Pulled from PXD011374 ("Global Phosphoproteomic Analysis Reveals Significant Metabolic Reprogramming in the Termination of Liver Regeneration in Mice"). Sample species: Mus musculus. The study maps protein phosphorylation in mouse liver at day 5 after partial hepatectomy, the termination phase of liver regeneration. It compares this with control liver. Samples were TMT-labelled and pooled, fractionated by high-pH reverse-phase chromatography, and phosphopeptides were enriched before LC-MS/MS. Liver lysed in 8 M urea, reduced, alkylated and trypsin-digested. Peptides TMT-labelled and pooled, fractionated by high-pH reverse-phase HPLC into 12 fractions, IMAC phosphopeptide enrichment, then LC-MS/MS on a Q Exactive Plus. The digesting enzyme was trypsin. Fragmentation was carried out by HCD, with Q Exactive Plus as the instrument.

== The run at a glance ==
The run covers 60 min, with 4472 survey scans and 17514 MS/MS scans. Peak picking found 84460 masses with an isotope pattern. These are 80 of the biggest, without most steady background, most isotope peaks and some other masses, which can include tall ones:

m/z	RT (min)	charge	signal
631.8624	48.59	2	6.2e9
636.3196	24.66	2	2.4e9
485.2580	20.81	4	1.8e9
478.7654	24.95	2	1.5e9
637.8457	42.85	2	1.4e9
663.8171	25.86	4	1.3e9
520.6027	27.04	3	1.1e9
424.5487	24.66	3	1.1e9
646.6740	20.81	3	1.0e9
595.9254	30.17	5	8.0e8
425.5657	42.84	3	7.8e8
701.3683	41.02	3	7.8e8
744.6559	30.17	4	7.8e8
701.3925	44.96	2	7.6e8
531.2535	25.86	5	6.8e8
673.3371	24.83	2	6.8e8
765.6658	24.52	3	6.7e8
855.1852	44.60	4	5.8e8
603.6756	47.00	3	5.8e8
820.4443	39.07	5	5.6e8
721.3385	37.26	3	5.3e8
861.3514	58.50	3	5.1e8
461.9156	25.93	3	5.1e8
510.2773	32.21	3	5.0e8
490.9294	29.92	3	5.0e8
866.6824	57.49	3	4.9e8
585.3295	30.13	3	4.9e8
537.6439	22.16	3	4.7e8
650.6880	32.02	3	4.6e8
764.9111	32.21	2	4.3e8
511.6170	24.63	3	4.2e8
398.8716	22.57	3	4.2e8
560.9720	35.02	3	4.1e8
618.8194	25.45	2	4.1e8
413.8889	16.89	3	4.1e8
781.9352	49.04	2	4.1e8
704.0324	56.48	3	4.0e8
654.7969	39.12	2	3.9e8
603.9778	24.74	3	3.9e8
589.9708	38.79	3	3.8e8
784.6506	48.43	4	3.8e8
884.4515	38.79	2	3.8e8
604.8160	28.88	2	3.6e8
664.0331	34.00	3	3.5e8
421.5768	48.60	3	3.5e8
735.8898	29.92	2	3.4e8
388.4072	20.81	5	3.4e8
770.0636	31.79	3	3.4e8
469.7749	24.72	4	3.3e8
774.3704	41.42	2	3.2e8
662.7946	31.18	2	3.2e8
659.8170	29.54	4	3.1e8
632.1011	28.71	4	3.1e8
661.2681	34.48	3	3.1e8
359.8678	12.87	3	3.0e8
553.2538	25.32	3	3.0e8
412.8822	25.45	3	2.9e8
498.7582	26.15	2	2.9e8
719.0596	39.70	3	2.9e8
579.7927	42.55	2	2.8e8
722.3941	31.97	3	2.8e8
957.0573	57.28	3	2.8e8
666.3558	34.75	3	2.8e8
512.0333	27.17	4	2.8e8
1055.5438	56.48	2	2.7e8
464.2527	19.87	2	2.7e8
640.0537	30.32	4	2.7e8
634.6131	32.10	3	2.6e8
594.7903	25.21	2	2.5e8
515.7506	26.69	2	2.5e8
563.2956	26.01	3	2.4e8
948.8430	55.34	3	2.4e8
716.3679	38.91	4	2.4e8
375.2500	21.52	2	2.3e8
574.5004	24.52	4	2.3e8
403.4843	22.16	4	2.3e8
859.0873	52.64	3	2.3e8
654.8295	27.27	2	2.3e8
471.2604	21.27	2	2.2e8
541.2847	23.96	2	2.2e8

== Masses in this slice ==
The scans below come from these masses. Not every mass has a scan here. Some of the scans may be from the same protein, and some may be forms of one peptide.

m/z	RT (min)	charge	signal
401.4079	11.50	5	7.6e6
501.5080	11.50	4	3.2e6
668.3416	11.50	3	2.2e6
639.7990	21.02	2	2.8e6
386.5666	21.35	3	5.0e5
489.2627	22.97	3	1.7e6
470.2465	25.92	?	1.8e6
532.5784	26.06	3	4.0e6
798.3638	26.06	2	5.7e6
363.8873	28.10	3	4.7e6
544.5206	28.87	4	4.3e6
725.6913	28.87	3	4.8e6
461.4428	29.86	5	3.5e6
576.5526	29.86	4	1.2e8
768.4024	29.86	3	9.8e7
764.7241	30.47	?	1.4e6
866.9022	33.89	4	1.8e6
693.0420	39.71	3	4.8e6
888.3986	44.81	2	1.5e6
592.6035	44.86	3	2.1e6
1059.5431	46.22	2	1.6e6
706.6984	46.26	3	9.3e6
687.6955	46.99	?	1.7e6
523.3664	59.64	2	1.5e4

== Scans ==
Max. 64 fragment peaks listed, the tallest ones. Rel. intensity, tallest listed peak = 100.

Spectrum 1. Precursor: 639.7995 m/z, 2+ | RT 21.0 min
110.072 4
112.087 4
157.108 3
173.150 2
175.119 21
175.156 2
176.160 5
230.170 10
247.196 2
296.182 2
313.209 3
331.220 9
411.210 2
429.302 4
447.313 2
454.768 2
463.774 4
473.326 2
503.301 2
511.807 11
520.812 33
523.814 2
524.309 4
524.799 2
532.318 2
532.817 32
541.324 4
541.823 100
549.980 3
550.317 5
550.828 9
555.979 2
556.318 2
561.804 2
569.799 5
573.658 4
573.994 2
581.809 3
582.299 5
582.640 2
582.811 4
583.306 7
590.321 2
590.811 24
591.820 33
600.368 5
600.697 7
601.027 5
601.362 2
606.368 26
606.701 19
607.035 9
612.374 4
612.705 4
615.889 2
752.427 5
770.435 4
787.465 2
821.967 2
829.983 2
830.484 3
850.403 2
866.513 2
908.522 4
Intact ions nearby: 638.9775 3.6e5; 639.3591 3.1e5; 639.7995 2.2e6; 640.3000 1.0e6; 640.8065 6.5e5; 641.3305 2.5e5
Proposed sequence: unidentified

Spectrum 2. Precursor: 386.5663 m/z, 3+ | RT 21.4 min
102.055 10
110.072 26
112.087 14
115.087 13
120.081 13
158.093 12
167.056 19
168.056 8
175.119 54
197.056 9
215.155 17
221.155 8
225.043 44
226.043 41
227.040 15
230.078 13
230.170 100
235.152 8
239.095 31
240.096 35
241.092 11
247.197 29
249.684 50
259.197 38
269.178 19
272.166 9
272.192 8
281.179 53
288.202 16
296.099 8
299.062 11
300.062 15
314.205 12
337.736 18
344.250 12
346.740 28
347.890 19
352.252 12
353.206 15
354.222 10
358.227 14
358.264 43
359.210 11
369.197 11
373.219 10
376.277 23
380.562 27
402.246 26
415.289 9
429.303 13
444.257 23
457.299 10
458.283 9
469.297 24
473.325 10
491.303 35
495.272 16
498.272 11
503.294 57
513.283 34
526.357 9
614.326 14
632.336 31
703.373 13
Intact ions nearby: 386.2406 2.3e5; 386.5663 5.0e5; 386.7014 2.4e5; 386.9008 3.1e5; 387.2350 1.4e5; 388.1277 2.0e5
Proposed sequence: (tmt)-QIPSTNLR
Match confidence: 75%
From: Disintegrin and metalloproteinase domain-containing protein 9 (Adam9, Q3U1W3), if the peptide is right
Fragment assignments:
- R-17 immonium, 112.087
- y1-17, 158.093
- y1, 175.119
- intact tag, 230.170
- y2, 288.202
- b1, 358.227
- prec-18^3, 380.562
- y3, 402.246
- y4, 503.294

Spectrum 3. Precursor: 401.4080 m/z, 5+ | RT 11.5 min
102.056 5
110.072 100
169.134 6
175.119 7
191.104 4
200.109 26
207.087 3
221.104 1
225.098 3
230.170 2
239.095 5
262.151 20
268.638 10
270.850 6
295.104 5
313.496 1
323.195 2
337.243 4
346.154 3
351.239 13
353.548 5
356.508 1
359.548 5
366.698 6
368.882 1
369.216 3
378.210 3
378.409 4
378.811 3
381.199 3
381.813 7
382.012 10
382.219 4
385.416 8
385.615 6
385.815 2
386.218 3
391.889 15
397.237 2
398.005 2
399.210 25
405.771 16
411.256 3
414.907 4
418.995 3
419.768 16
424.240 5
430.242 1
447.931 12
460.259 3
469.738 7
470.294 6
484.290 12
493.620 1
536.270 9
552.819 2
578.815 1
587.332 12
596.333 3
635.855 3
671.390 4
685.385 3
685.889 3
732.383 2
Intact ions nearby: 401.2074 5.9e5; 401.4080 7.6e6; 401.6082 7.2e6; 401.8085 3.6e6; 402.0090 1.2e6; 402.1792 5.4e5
Proposed sequence: (tmt)-K(tmt)NHEHS(ph)PVHHSR
Match confidence: 99%
From: USP6 N-terminal-like protein (Usp6nl, Q80XC3)
Fragment assignments:
- E immonium, 102.056
- H immonium, 110.072
- y1, 175.119
- y3-18^2, 191.104
- y3^2, 200.109
- int HS-18, 207.087
- int HS, 225.098
- intact tag, 230.170
- y2, 262.151
- y4^2, 268.638
- b4^3, 323.195
- y8^3, 346.154
- b2^2, 351.239
- y6^2, 366.698
- b5^3, 368.882
- y3-18, 381.199
- prec-98^5, 381.813
- prec-98^5 M+1, 382.012
- prec-17^5, 398.005
- y3, 399.210
- b3-17^2, 411.256
- b3^2, 419.768
- y8-98^2, 469.738
- b4^2, 484.290
- y4, 536.270
- b5^2, 552.819
- b6-98^2, 587.332
- b7-98^2, 635.855
- b8-98^2, 685.385
- b8-98^2 M+1, 685.889
- y6, 732.383

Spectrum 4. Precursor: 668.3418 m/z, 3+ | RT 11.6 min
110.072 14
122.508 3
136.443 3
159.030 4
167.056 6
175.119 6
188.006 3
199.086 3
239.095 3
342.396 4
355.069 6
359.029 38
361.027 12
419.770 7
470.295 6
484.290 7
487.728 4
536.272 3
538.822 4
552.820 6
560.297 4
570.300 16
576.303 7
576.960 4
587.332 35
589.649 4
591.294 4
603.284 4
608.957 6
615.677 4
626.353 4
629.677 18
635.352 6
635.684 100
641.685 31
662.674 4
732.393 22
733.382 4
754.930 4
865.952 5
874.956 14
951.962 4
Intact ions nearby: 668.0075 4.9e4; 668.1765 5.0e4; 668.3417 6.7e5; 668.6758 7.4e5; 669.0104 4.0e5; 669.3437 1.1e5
Same neutral mass as scan 3, at another charge and at about the same time. The peaks in common include scan 3's b3^2, b4^2, b5^2, y1, y4 and y6.
Proposed sequence: (tmt)-K(tmt)NHEHS(ph)PVHHSR
Match confidence: 98%
From: USP6 N-terminal-like protein (Usp6nl, Q80XC3)
Fragment assignments:
- H immonium, 110.072
- y1, 175.119
- b3^2, 419.770
- b4^2, 484.290
- y4, 536.272
- b5^2, 552.820
- b6-98^2, 587.332
- prec-98^3, 635.684
- prec-17^3, 662.674
- y6, 732.393

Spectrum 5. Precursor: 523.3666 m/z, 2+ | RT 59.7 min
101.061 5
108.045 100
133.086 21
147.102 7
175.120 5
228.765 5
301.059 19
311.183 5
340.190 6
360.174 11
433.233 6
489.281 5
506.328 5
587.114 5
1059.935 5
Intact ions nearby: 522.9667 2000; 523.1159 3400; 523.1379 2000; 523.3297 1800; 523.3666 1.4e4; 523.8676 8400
Proposed sequence: no confident match

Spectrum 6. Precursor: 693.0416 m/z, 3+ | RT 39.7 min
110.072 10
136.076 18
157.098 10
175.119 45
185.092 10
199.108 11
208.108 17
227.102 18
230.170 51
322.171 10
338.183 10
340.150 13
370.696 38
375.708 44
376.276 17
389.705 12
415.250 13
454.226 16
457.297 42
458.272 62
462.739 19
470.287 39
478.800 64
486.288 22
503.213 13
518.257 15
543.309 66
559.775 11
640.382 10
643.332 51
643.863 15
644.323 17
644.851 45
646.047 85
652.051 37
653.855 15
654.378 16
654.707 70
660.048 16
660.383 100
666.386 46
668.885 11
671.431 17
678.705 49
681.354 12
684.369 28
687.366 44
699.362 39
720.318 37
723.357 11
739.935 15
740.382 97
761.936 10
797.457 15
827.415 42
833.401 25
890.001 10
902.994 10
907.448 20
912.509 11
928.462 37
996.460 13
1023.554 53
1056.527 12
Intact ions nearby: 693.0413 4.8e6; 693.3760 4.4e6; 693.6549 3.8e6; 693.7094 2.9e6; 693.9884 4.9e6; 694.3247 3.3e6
Proposed sequence: no peptide assigned

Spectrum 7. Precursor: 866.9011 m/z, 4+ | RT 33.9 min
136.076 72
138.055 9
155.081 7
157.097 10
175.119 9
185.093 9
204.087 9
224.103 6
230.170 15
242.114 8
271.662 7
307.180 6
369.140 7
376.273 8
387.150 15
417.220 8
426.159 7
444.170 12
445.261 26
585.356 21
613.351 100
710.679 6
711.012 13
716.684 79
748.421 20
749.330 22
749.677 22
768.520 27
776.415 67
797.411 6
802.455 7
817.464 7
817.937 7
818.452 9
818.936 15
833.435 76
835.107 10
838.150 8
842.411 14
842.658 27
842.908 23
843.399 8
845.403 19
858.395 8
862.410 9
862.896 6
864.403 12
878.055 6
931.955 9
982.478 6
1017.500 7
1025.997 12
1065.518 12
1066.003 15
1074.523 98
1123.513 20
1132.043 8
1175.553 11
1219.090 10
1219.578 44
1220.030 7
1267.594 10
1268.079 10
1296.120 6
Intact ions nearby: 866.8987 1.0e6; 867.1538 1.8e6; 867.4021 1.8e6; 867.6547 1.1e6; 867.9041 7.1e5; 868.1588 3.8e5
Proposed sequence: (tmt)-TGGPAYGPSSDPSTAS(ph)ETESEK(tmt)REESNR
Match confidence: 55%
Competing matches: (tmt)-TGGPAYGPSSDPSTASETESEK(tmt)REES(ph)NR 10%; (tmt)-TGGPAYGPSSDPSTASETES(ph)EK(tmt)REESNR 10%; (tmt)-TGGPAYGPSSDPSTASET(ph)ESEK(tmt)REESNR 5%
From: RNA-binding protein FXR2 (Fxr2, Q9WVR4)
Fragment assignments (top candidate):
- Y immonium, 136.076
- int GP, 155.081
- int PS-28, 157.097
- y1, 175.119
- int PS, 185.093
- int GPS-18, 224.103
- intact tag, 230.170
- int GPS, 242.114
- int PSSD, 387.150
- b3, 445.261
- a5, 585.356
- b5, 613.351
- a6, 748.421
- b6, 776.415
- y11^2, 797.411
- b7, 833.435
- prec-98^4, 842.411
- prec-98^4 M+1, 842.658
- prec-98^4 M+2, 842.908
- y21^3, 878.055
- y14-98^2, 931.955
- y15-98^2, 982.478
- y16-98^2, 1025.997
- y17-98^2, 1074.523
- y17^2, 1123.513
- y18-98^2, 1132.043
- y19-98^2, 1175.553
- b11, 1219.578
- y21-98^2, 1267.594

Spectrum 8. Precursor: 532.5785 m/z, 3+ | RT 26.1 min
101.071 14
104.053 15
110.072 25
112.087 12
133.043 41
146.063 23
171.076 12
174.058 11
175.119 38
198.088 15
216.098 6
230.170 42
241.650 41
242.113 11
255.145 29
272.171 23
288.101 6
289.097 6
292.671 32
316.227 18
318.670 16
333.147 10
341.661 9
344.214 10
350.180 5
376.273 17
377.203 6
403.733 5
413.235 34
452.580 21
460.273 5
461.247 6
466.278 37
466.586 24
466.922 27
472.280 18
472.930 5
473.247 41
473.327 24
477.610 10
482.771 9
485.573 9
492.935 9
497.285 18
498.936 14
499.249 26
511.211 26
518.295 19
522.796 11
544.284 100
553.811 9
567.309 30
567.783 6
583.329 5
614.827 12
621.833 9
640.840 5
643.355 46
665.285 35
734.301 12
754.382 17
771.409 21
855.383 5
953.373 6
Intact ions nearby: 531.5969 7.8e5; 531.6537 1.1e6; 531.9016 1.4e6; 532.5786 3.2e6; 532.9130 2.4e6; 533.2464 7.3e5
Proposed sequence: (tmt)-NS(ph)PGC(cam)QVASNPR
Match confidence: 99%
From: 5'-3' exoribonuclease 2 (Xrn2, Q9DBR1)
Fragment assignments:
- Q immonium, 101.071
- R-17 immonium, 112.087
- C(cam) immonium, 133.043
- y1, 175.119
- intact tag, 230.170
- y2-17, 255.145
- y2, 272.171
- b1, 344.214
- y7-18^2, 377.203
- b2-98, 413.235
- y4, 473.247
- b2, 511.211
- y5, 544.284
- b4-98, 567.309
- y6, 643.355
- b4, 665.285
- y7-17, 754.382
- y7, 771.409
- b6, 953.373

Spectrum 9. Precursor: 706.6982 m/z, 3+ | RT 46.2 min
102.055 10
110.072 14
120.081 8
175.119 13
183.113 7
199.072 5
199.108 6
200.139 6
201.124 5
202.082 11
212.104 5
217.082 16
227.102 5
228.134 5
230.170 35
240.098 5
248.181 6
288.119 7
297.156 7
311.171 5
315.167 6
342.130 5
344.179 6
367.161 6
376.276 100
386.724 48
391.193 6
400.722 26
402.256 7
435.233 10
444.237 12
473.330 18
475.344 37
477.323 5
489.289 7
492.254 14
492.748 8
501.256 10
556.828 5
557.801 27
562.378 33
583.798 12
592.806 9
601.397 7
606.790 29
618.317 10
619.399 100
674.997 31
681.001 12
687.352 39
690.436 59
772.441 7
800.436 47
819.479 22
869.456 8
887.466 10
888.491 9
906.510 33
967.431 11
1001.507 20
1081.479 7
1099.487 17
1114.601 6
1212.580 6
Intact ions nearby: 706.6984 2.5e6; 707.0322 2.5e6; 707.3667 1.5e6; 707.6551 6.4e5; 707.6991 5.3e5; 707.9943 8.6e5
Proposed sequence: (tmt)-TASES(ph)ISNLSEAGSVK(tmt)
Match confidence: 95%
From: CAP-Gly domain-containing linker protein 1 (Clip1, Q922J3)
Fragment assignments:
- E immonium, 102.055
- int IS-18, 183.113
- int SE-18, 199.072
- int NL-28, 200.139
- int IS, 201.124
- int SN, 202.082
- int SE, 217.082
- int NL, 228.134
- intact tag, 230.170
- int ASE, 288.119
- int ISN-18, 297.156
- int ISN, 315.167
- y1, 376.276
- b2, 402.256
- y2, 475.344
- b3, 489.289
- y3, 562.378
- y4, 619.399
- b5-98, 687.352
- y5, 690.436
- b6-98, 800.436
- y6, 819.479
- b7-98, 887.466
- y7, 906.510
- b7-18, 967.431
- b8-98, 1001.507
- b8-18, 1081.479
- b8, 1099.487
- b9-98, 1114.601
- b9, 1212.580

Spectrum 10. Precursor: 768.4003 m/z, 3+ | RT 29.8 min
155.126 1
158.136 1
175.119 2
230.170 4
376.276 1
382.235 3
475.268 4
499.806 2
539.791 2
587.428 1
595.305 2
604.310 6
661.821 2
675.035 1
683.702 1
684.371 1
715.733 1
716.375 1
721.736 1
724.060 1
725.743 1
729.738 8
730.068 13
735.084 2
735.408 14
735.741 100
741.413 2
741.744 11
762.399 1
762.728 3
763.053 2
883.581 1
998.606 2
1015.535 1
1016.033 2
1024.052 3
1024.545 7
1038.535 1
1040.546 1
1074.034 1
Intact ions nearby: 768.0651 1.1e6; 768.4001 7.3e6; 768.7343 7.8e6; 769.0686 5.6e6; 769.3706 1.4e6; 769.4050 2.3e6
Proposed sequence: (tmt)-K(tmt)LNS(ph)DEEGESSGK(tmt)R
Match confidence: 99%
From: RNA polymerase-associated protein LEO1 (Leo1, Q5XJE5)
Fragment assignments:
- y1, 175.119
- intact tag, 230.170
- y5^2, 382.235
- y7^2, 475.268
- b5-98^2, 499.806
- y8^2, 539.791
- b1, 587.428
- y9-18^2, 595.305
- y9^2, 604.310
- y10^2, 661.821
- prec-98^3, 735.741
- prec-18^3, 762.399
- prec-17^3, 762.728
- b4-98, 883.581
- b5-98, 998.606

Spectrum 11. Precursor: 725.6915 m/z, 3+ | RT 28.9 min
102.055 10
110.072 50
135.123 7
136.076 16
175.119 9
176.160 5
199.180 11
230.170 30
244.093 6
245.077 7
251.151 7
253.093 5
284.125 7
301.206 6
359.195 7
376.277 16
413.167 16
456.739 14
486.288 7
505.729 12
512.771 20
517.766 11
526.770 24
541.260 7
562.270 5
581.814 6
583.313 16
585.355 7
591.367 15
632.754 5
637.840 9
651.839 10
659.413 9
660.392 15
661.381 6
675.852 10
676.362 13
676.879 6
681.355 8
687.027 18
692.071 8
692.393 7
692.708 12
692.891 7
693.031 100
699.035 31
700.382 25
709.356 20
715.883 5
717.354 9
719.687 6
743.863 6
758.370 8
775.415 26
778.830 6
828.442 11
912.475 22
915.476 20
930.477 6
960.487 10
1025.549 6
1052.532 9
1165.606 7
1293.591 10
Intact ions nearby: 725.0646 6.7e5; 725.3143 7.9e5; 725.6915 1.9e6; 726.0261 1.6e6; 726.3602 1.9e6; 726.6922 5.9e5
Proposed sequence: (tmt)-ANAVDQSHLHDS(ph)SQK(tmt)
Match confidence: 99%
From: Phosphoinositide 3-kinase regulatory subunit 4 (Pik3r4, Q8VD65)
Fragment assignments:
- H immonium, 110.072
- intact tag, 230.170
- int DQ, 244.093
- int HL, 251.151
- int HD, 253.093
- b1, 301.206
- y1, 376.277
- y6-98^2, 456.739
- b3, 486.288
- y6^2, 505.729
- b8-18^2, 517.766
- b8^2, 526.770
- y7^2, 562.270
- y8-98^2, 581.814
- b9^2, 583.313
- b4, 585.355
- y3, 591.367
- b10^2, 651.839
- y4-98, 660.392
- prec-98^3, 693.031
- b5, 700.382
- b11^2, 709.356
- prec-18^3, 719.687
- b12-98^2, 743.863
- y4, 758.370
- y5-98, 775.415
- b6, 828.442
- y6-98, 912.475
- b7, 915.476
- b8, 1052.532

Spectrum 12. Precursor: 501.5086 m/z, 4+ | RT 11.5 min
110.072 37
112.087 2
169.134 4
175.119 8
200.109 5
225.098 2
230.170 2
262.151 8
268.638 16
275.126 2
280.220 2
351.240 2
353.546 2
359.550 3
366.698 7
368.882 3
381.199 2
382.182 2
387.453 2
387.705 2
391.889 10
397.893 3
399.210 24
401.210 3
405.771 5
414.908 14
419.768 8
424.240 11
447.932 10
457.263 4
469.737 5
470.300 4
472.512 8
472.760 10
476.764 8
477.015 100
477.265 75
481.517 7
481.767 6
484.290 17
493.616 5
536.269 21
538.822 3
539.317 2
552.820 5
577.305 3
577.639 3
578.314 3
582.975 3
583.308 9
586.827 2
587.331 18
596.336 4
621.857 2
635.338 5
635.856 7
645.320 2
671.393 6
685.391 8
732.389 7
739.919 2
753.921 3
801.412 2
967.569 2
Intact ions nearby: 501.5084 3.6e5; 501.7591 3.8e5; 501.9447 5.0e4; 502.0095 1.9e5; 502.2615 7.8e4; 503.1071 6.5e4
Same neutral mass as scan 3, at another charge and at about the same time. The peaks in common include that scan's y1, y2, y3, y3^2, y4, y4^2, y6 and y6^2.
Proposed sequence: (tmt)-K(tmt)NHEHS(ph)PVHHSR
Match confidence: 99%
From: USP6 N-terminal-like protein (Usp6nl, Q80XC3)
Fragment assignments:
- H immonium, 110.072
- R-17 immonium, 112.087
- y1, 175.119
- y3^2, 200.109
- int HS, 225.098
- intact tag, 230.170
- y2, 262.151
- y4^2, 268.638
- int HH, 275.126
- b2^2, 351.240
- y6^2, 366.698
- b5^3, 368.882
- y3-18, 381.199
- y3-17, 382.182
- y3, 399.210
- y7-98^2, 401.210
- b3^2, 419.768
- y8-98^2, 469.737
- prec-98^4, 477.015
- prec-98^4 M+1, 477.265
- b4^2, 484.290
- y4, 536.269
- b5^2, 552.820
- b6-98^2, 587.331
- y5, 635.338
- b7-98^2, 635.856
- b8-98^2, 685.391
- y6, 732.389
- b9-98^2, 753.921
- y7-98, 801.412
- b4, 967.569

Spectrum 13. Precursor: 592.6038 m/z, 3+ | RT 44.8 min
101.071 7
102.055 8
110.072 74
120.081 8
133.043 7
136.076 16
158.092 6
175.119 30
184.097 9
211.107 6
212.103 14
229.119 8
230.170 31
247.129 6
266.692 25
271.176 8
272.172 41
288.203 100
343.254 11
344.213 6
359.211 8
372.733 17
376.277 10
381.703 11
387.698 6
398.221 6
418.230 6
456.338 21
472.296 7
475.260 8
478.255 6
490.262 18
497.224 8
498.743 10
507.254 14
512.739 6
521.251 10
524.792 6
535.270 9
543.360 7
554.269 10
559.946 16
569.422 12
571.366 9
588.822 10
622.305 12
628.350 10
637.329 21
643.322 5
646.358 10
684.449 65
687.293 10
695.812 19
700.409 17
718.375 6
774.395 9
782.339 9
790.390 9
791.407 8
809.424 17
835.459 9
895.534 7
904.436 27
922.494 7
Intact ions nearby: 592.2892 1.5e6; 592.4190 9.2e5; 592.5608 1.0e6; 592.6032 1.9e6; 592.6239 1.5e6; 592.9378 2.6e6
Proposed sequence: (tmt)-NTES(ph)FNHFSDLR
Match confidence: 70%
Competing matches: (tmt)-NT(ph)ESFNHFSDLR 30%
From: Immunoglobulin superfamily member 11 (Igsf11, P0C673)
Fragment assignments (top candidate):
- E immonium, 102.055
- H immonium, 110.072
- F immonium, 120.081
- y1-17, 158.092
- y1, 175.119
- int DL, 229.119
- intact tag, 230.170
- y2-17, 271.176
- y2, 288.203
- b1, 344.213
- y6^2, 387.698
- y4, 490.262
- b7-98^2, 521.251
- prec-98^3, 559.946
- y5, 637.329
- b4-98, 643.322
- b9^2, 687.293
- b10-98^2, 695.812
- y6, 774.395
- b5-98, 790.390
- b6-98, 904.436

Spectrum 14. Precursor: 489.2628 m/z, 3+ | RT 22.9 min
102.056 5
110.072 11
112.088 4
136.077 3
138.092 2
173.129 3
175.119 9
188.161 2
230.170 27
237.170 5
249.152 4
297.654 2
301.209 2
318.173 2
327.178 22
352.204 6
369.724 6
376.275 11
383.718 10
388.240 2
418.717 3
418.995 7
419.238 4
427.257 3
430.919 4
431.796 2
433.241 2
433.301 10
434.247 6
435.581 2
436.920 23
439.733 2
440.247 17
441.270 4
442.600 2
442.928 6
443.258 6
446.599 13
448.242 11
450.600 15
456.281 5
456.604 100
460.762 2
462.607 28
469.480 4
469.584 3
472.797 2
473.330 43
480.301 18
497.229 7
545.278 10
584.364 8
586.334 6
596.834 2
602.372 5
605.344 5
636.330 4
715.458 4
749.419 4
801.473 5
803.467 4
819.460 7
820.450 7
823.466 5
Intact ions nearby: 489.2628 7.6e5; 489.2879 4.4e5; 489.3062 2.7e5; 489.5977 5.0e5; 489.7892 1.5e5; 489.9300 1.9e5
Proposed sequence: no confident match

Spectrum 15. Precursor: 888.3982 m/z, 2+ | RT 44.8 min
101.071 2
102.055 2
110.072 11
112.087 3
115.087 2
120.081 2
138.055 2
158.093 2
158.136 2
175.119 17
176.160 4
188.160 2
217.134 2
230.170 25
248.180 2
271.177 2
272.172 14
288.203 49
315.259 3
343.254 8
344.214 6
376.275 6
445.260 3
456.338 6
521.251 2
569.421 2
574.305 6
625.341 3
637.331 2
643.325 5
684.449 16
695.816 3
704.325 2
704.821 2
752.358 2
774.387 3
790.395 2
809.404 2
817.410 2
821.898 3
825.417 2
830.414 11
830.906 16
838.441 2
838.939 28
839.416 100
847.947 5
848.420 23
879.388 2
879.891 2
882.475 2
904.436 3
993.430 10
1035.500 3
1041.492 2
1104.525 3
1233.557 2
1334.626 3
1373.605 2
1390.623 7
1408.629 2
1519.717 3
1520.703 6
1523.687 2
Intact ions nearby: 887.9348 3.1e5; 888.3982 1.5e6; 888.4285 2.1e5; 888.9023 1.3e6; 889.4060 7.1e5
Proposed sequence: (tmt)-NTES(ph)FNHFSDLR
Match confidence: 99%
From: Immunoglobulin superfamily member 11 (Igsf11, P0C673)
Fragment assignments:
- E immonium, 102.055
- H immonium, 110.072
- R-17 immonium, 112.087
- F immonium, 120.081
- y1-17, 158.093
- y1, 175.119
- intact tag, 230.170
- y2-17, 271.177
- y2, 288.203
- b1, 344.214
- b2, 445.260
- b7-98^2, 521.251
- b3, 574.305
- y5, 637.331
- b4-98, 643.325
- b10-98^2, 695.816
- b11-98^2, 752.358
- y6, 774.387
- b5-98, 790.395
- prec-98^2, 839.416
- prec-18^2, 879.388
- prec-17^2, 879.891
- b6-98, 904.436
- y8, 1035.500
- b7-98, 1041.492
- y9-98, 1104.525
- y10-98, 1233.557
- b10-98, 1390.623

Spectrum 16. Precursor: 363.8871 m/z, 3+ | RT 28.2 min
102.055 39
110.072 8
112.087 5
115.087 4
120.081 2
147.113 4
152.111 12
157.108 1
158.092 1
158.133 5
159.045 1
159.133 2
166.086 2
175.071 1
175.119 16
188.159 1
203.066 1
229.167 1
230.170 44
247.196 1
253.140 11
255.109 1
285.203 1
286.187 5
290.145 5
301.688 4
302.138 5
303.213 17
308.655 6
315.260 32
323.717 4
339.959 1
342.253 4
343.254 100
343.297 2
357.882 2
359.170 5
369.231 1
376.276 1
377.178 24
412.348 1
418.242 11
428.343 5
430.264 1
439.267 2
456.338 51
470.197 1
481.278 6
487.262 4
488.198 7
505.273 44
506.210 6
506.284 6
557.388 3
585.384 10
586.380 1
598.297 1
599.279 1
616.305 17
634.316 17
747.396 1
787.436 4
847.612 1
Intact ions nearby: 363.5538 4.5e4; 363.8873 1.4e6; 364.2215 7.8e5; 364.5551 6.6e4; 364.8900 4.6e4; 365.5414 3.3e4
Proposed sequence: unidentified

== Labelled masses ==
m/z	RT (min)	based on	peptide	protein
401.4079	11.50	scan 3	(tmt)-K(tmt)NHEHS(ph)PVHHSR	Usp6nl
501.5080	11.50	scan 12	(tmt)-K(tmt)NHEHS(ph)PVHHSR	Usp6nl
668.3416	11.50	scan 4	(tmt)-K(tmt)NHEHS(ph)PVHHSR	Usp6nl
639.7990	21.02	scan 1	unlabelled	-
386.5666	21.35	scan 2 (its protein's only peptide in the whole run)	(tmt)-QIPSTNLR (uncertain)	Adam9, if the peptide is right (rests on one peptide)
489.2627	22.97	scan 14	unlabelled	-
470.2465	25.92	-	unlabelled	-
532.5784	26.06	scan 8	(tmt)-NS(ph)PGC(cam)QVASNPR	Xrn2
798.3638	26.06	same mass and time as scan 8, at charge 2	(tmt)-NS(ph)PGC(cam)QVASNPR	Xrn2
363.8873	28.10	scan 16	unlabelled	-
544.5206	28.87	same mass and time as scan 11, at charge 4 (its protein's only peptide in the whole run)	(tmt)-ANAVDQSHLHDS(ph)SQK(tmt)	Pik3r4 (rests on one peptide)
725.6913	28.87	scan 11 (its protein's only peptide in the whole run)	(tmt)-ANAVDQSHLHDS(ph)SQK(tmt)	Pik3r4 (rests on one peptide)
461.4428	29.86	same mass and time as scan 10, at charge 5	(tmt)-K(tmt)LNS(ph)DEEGESSGK(tmt)R	Leo1
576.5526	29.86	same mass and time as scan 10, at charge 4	(tmt)-K(tmt)LNS(ph)DEEGESSGK(tmt)R	Leo1
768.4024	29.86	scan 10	(tmt)-K(tmt)LNS(ph)DEEGESSGK(tmt)R	Leo1
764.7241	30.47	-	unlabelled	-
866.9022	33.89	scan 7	(tmt)-TGGPAYGPSSDPSTAS(ph)ETESEK(tmt)REESNR (site uncertain)	Fxr2
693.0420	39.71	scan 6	unlabelled	-
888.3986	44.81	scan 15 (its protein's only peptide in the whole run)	(tmt)-NTES(ph)FNHFSDLR	Igsf11 (rests on one peptide)
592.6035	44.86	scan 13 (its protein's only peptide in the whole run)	(tmt)-NTES(ph)FNHFSDLR (site uncertain)	Igsf11 (rests on one peptide)
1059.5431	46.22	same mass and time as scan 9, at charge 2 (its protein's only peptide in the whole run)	(tmt)-TASES(ph)ISNLSEAGSVK(tmt)	Clip1 (rests on one peptide)
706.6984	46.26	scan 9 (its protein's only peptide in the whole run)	(tmt)-TASES(ph)ISNLSEAGSVK(tmt)	Clip1 (rests on one peptide)
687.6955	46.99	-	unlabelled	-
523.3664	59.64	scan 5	unlabelled	-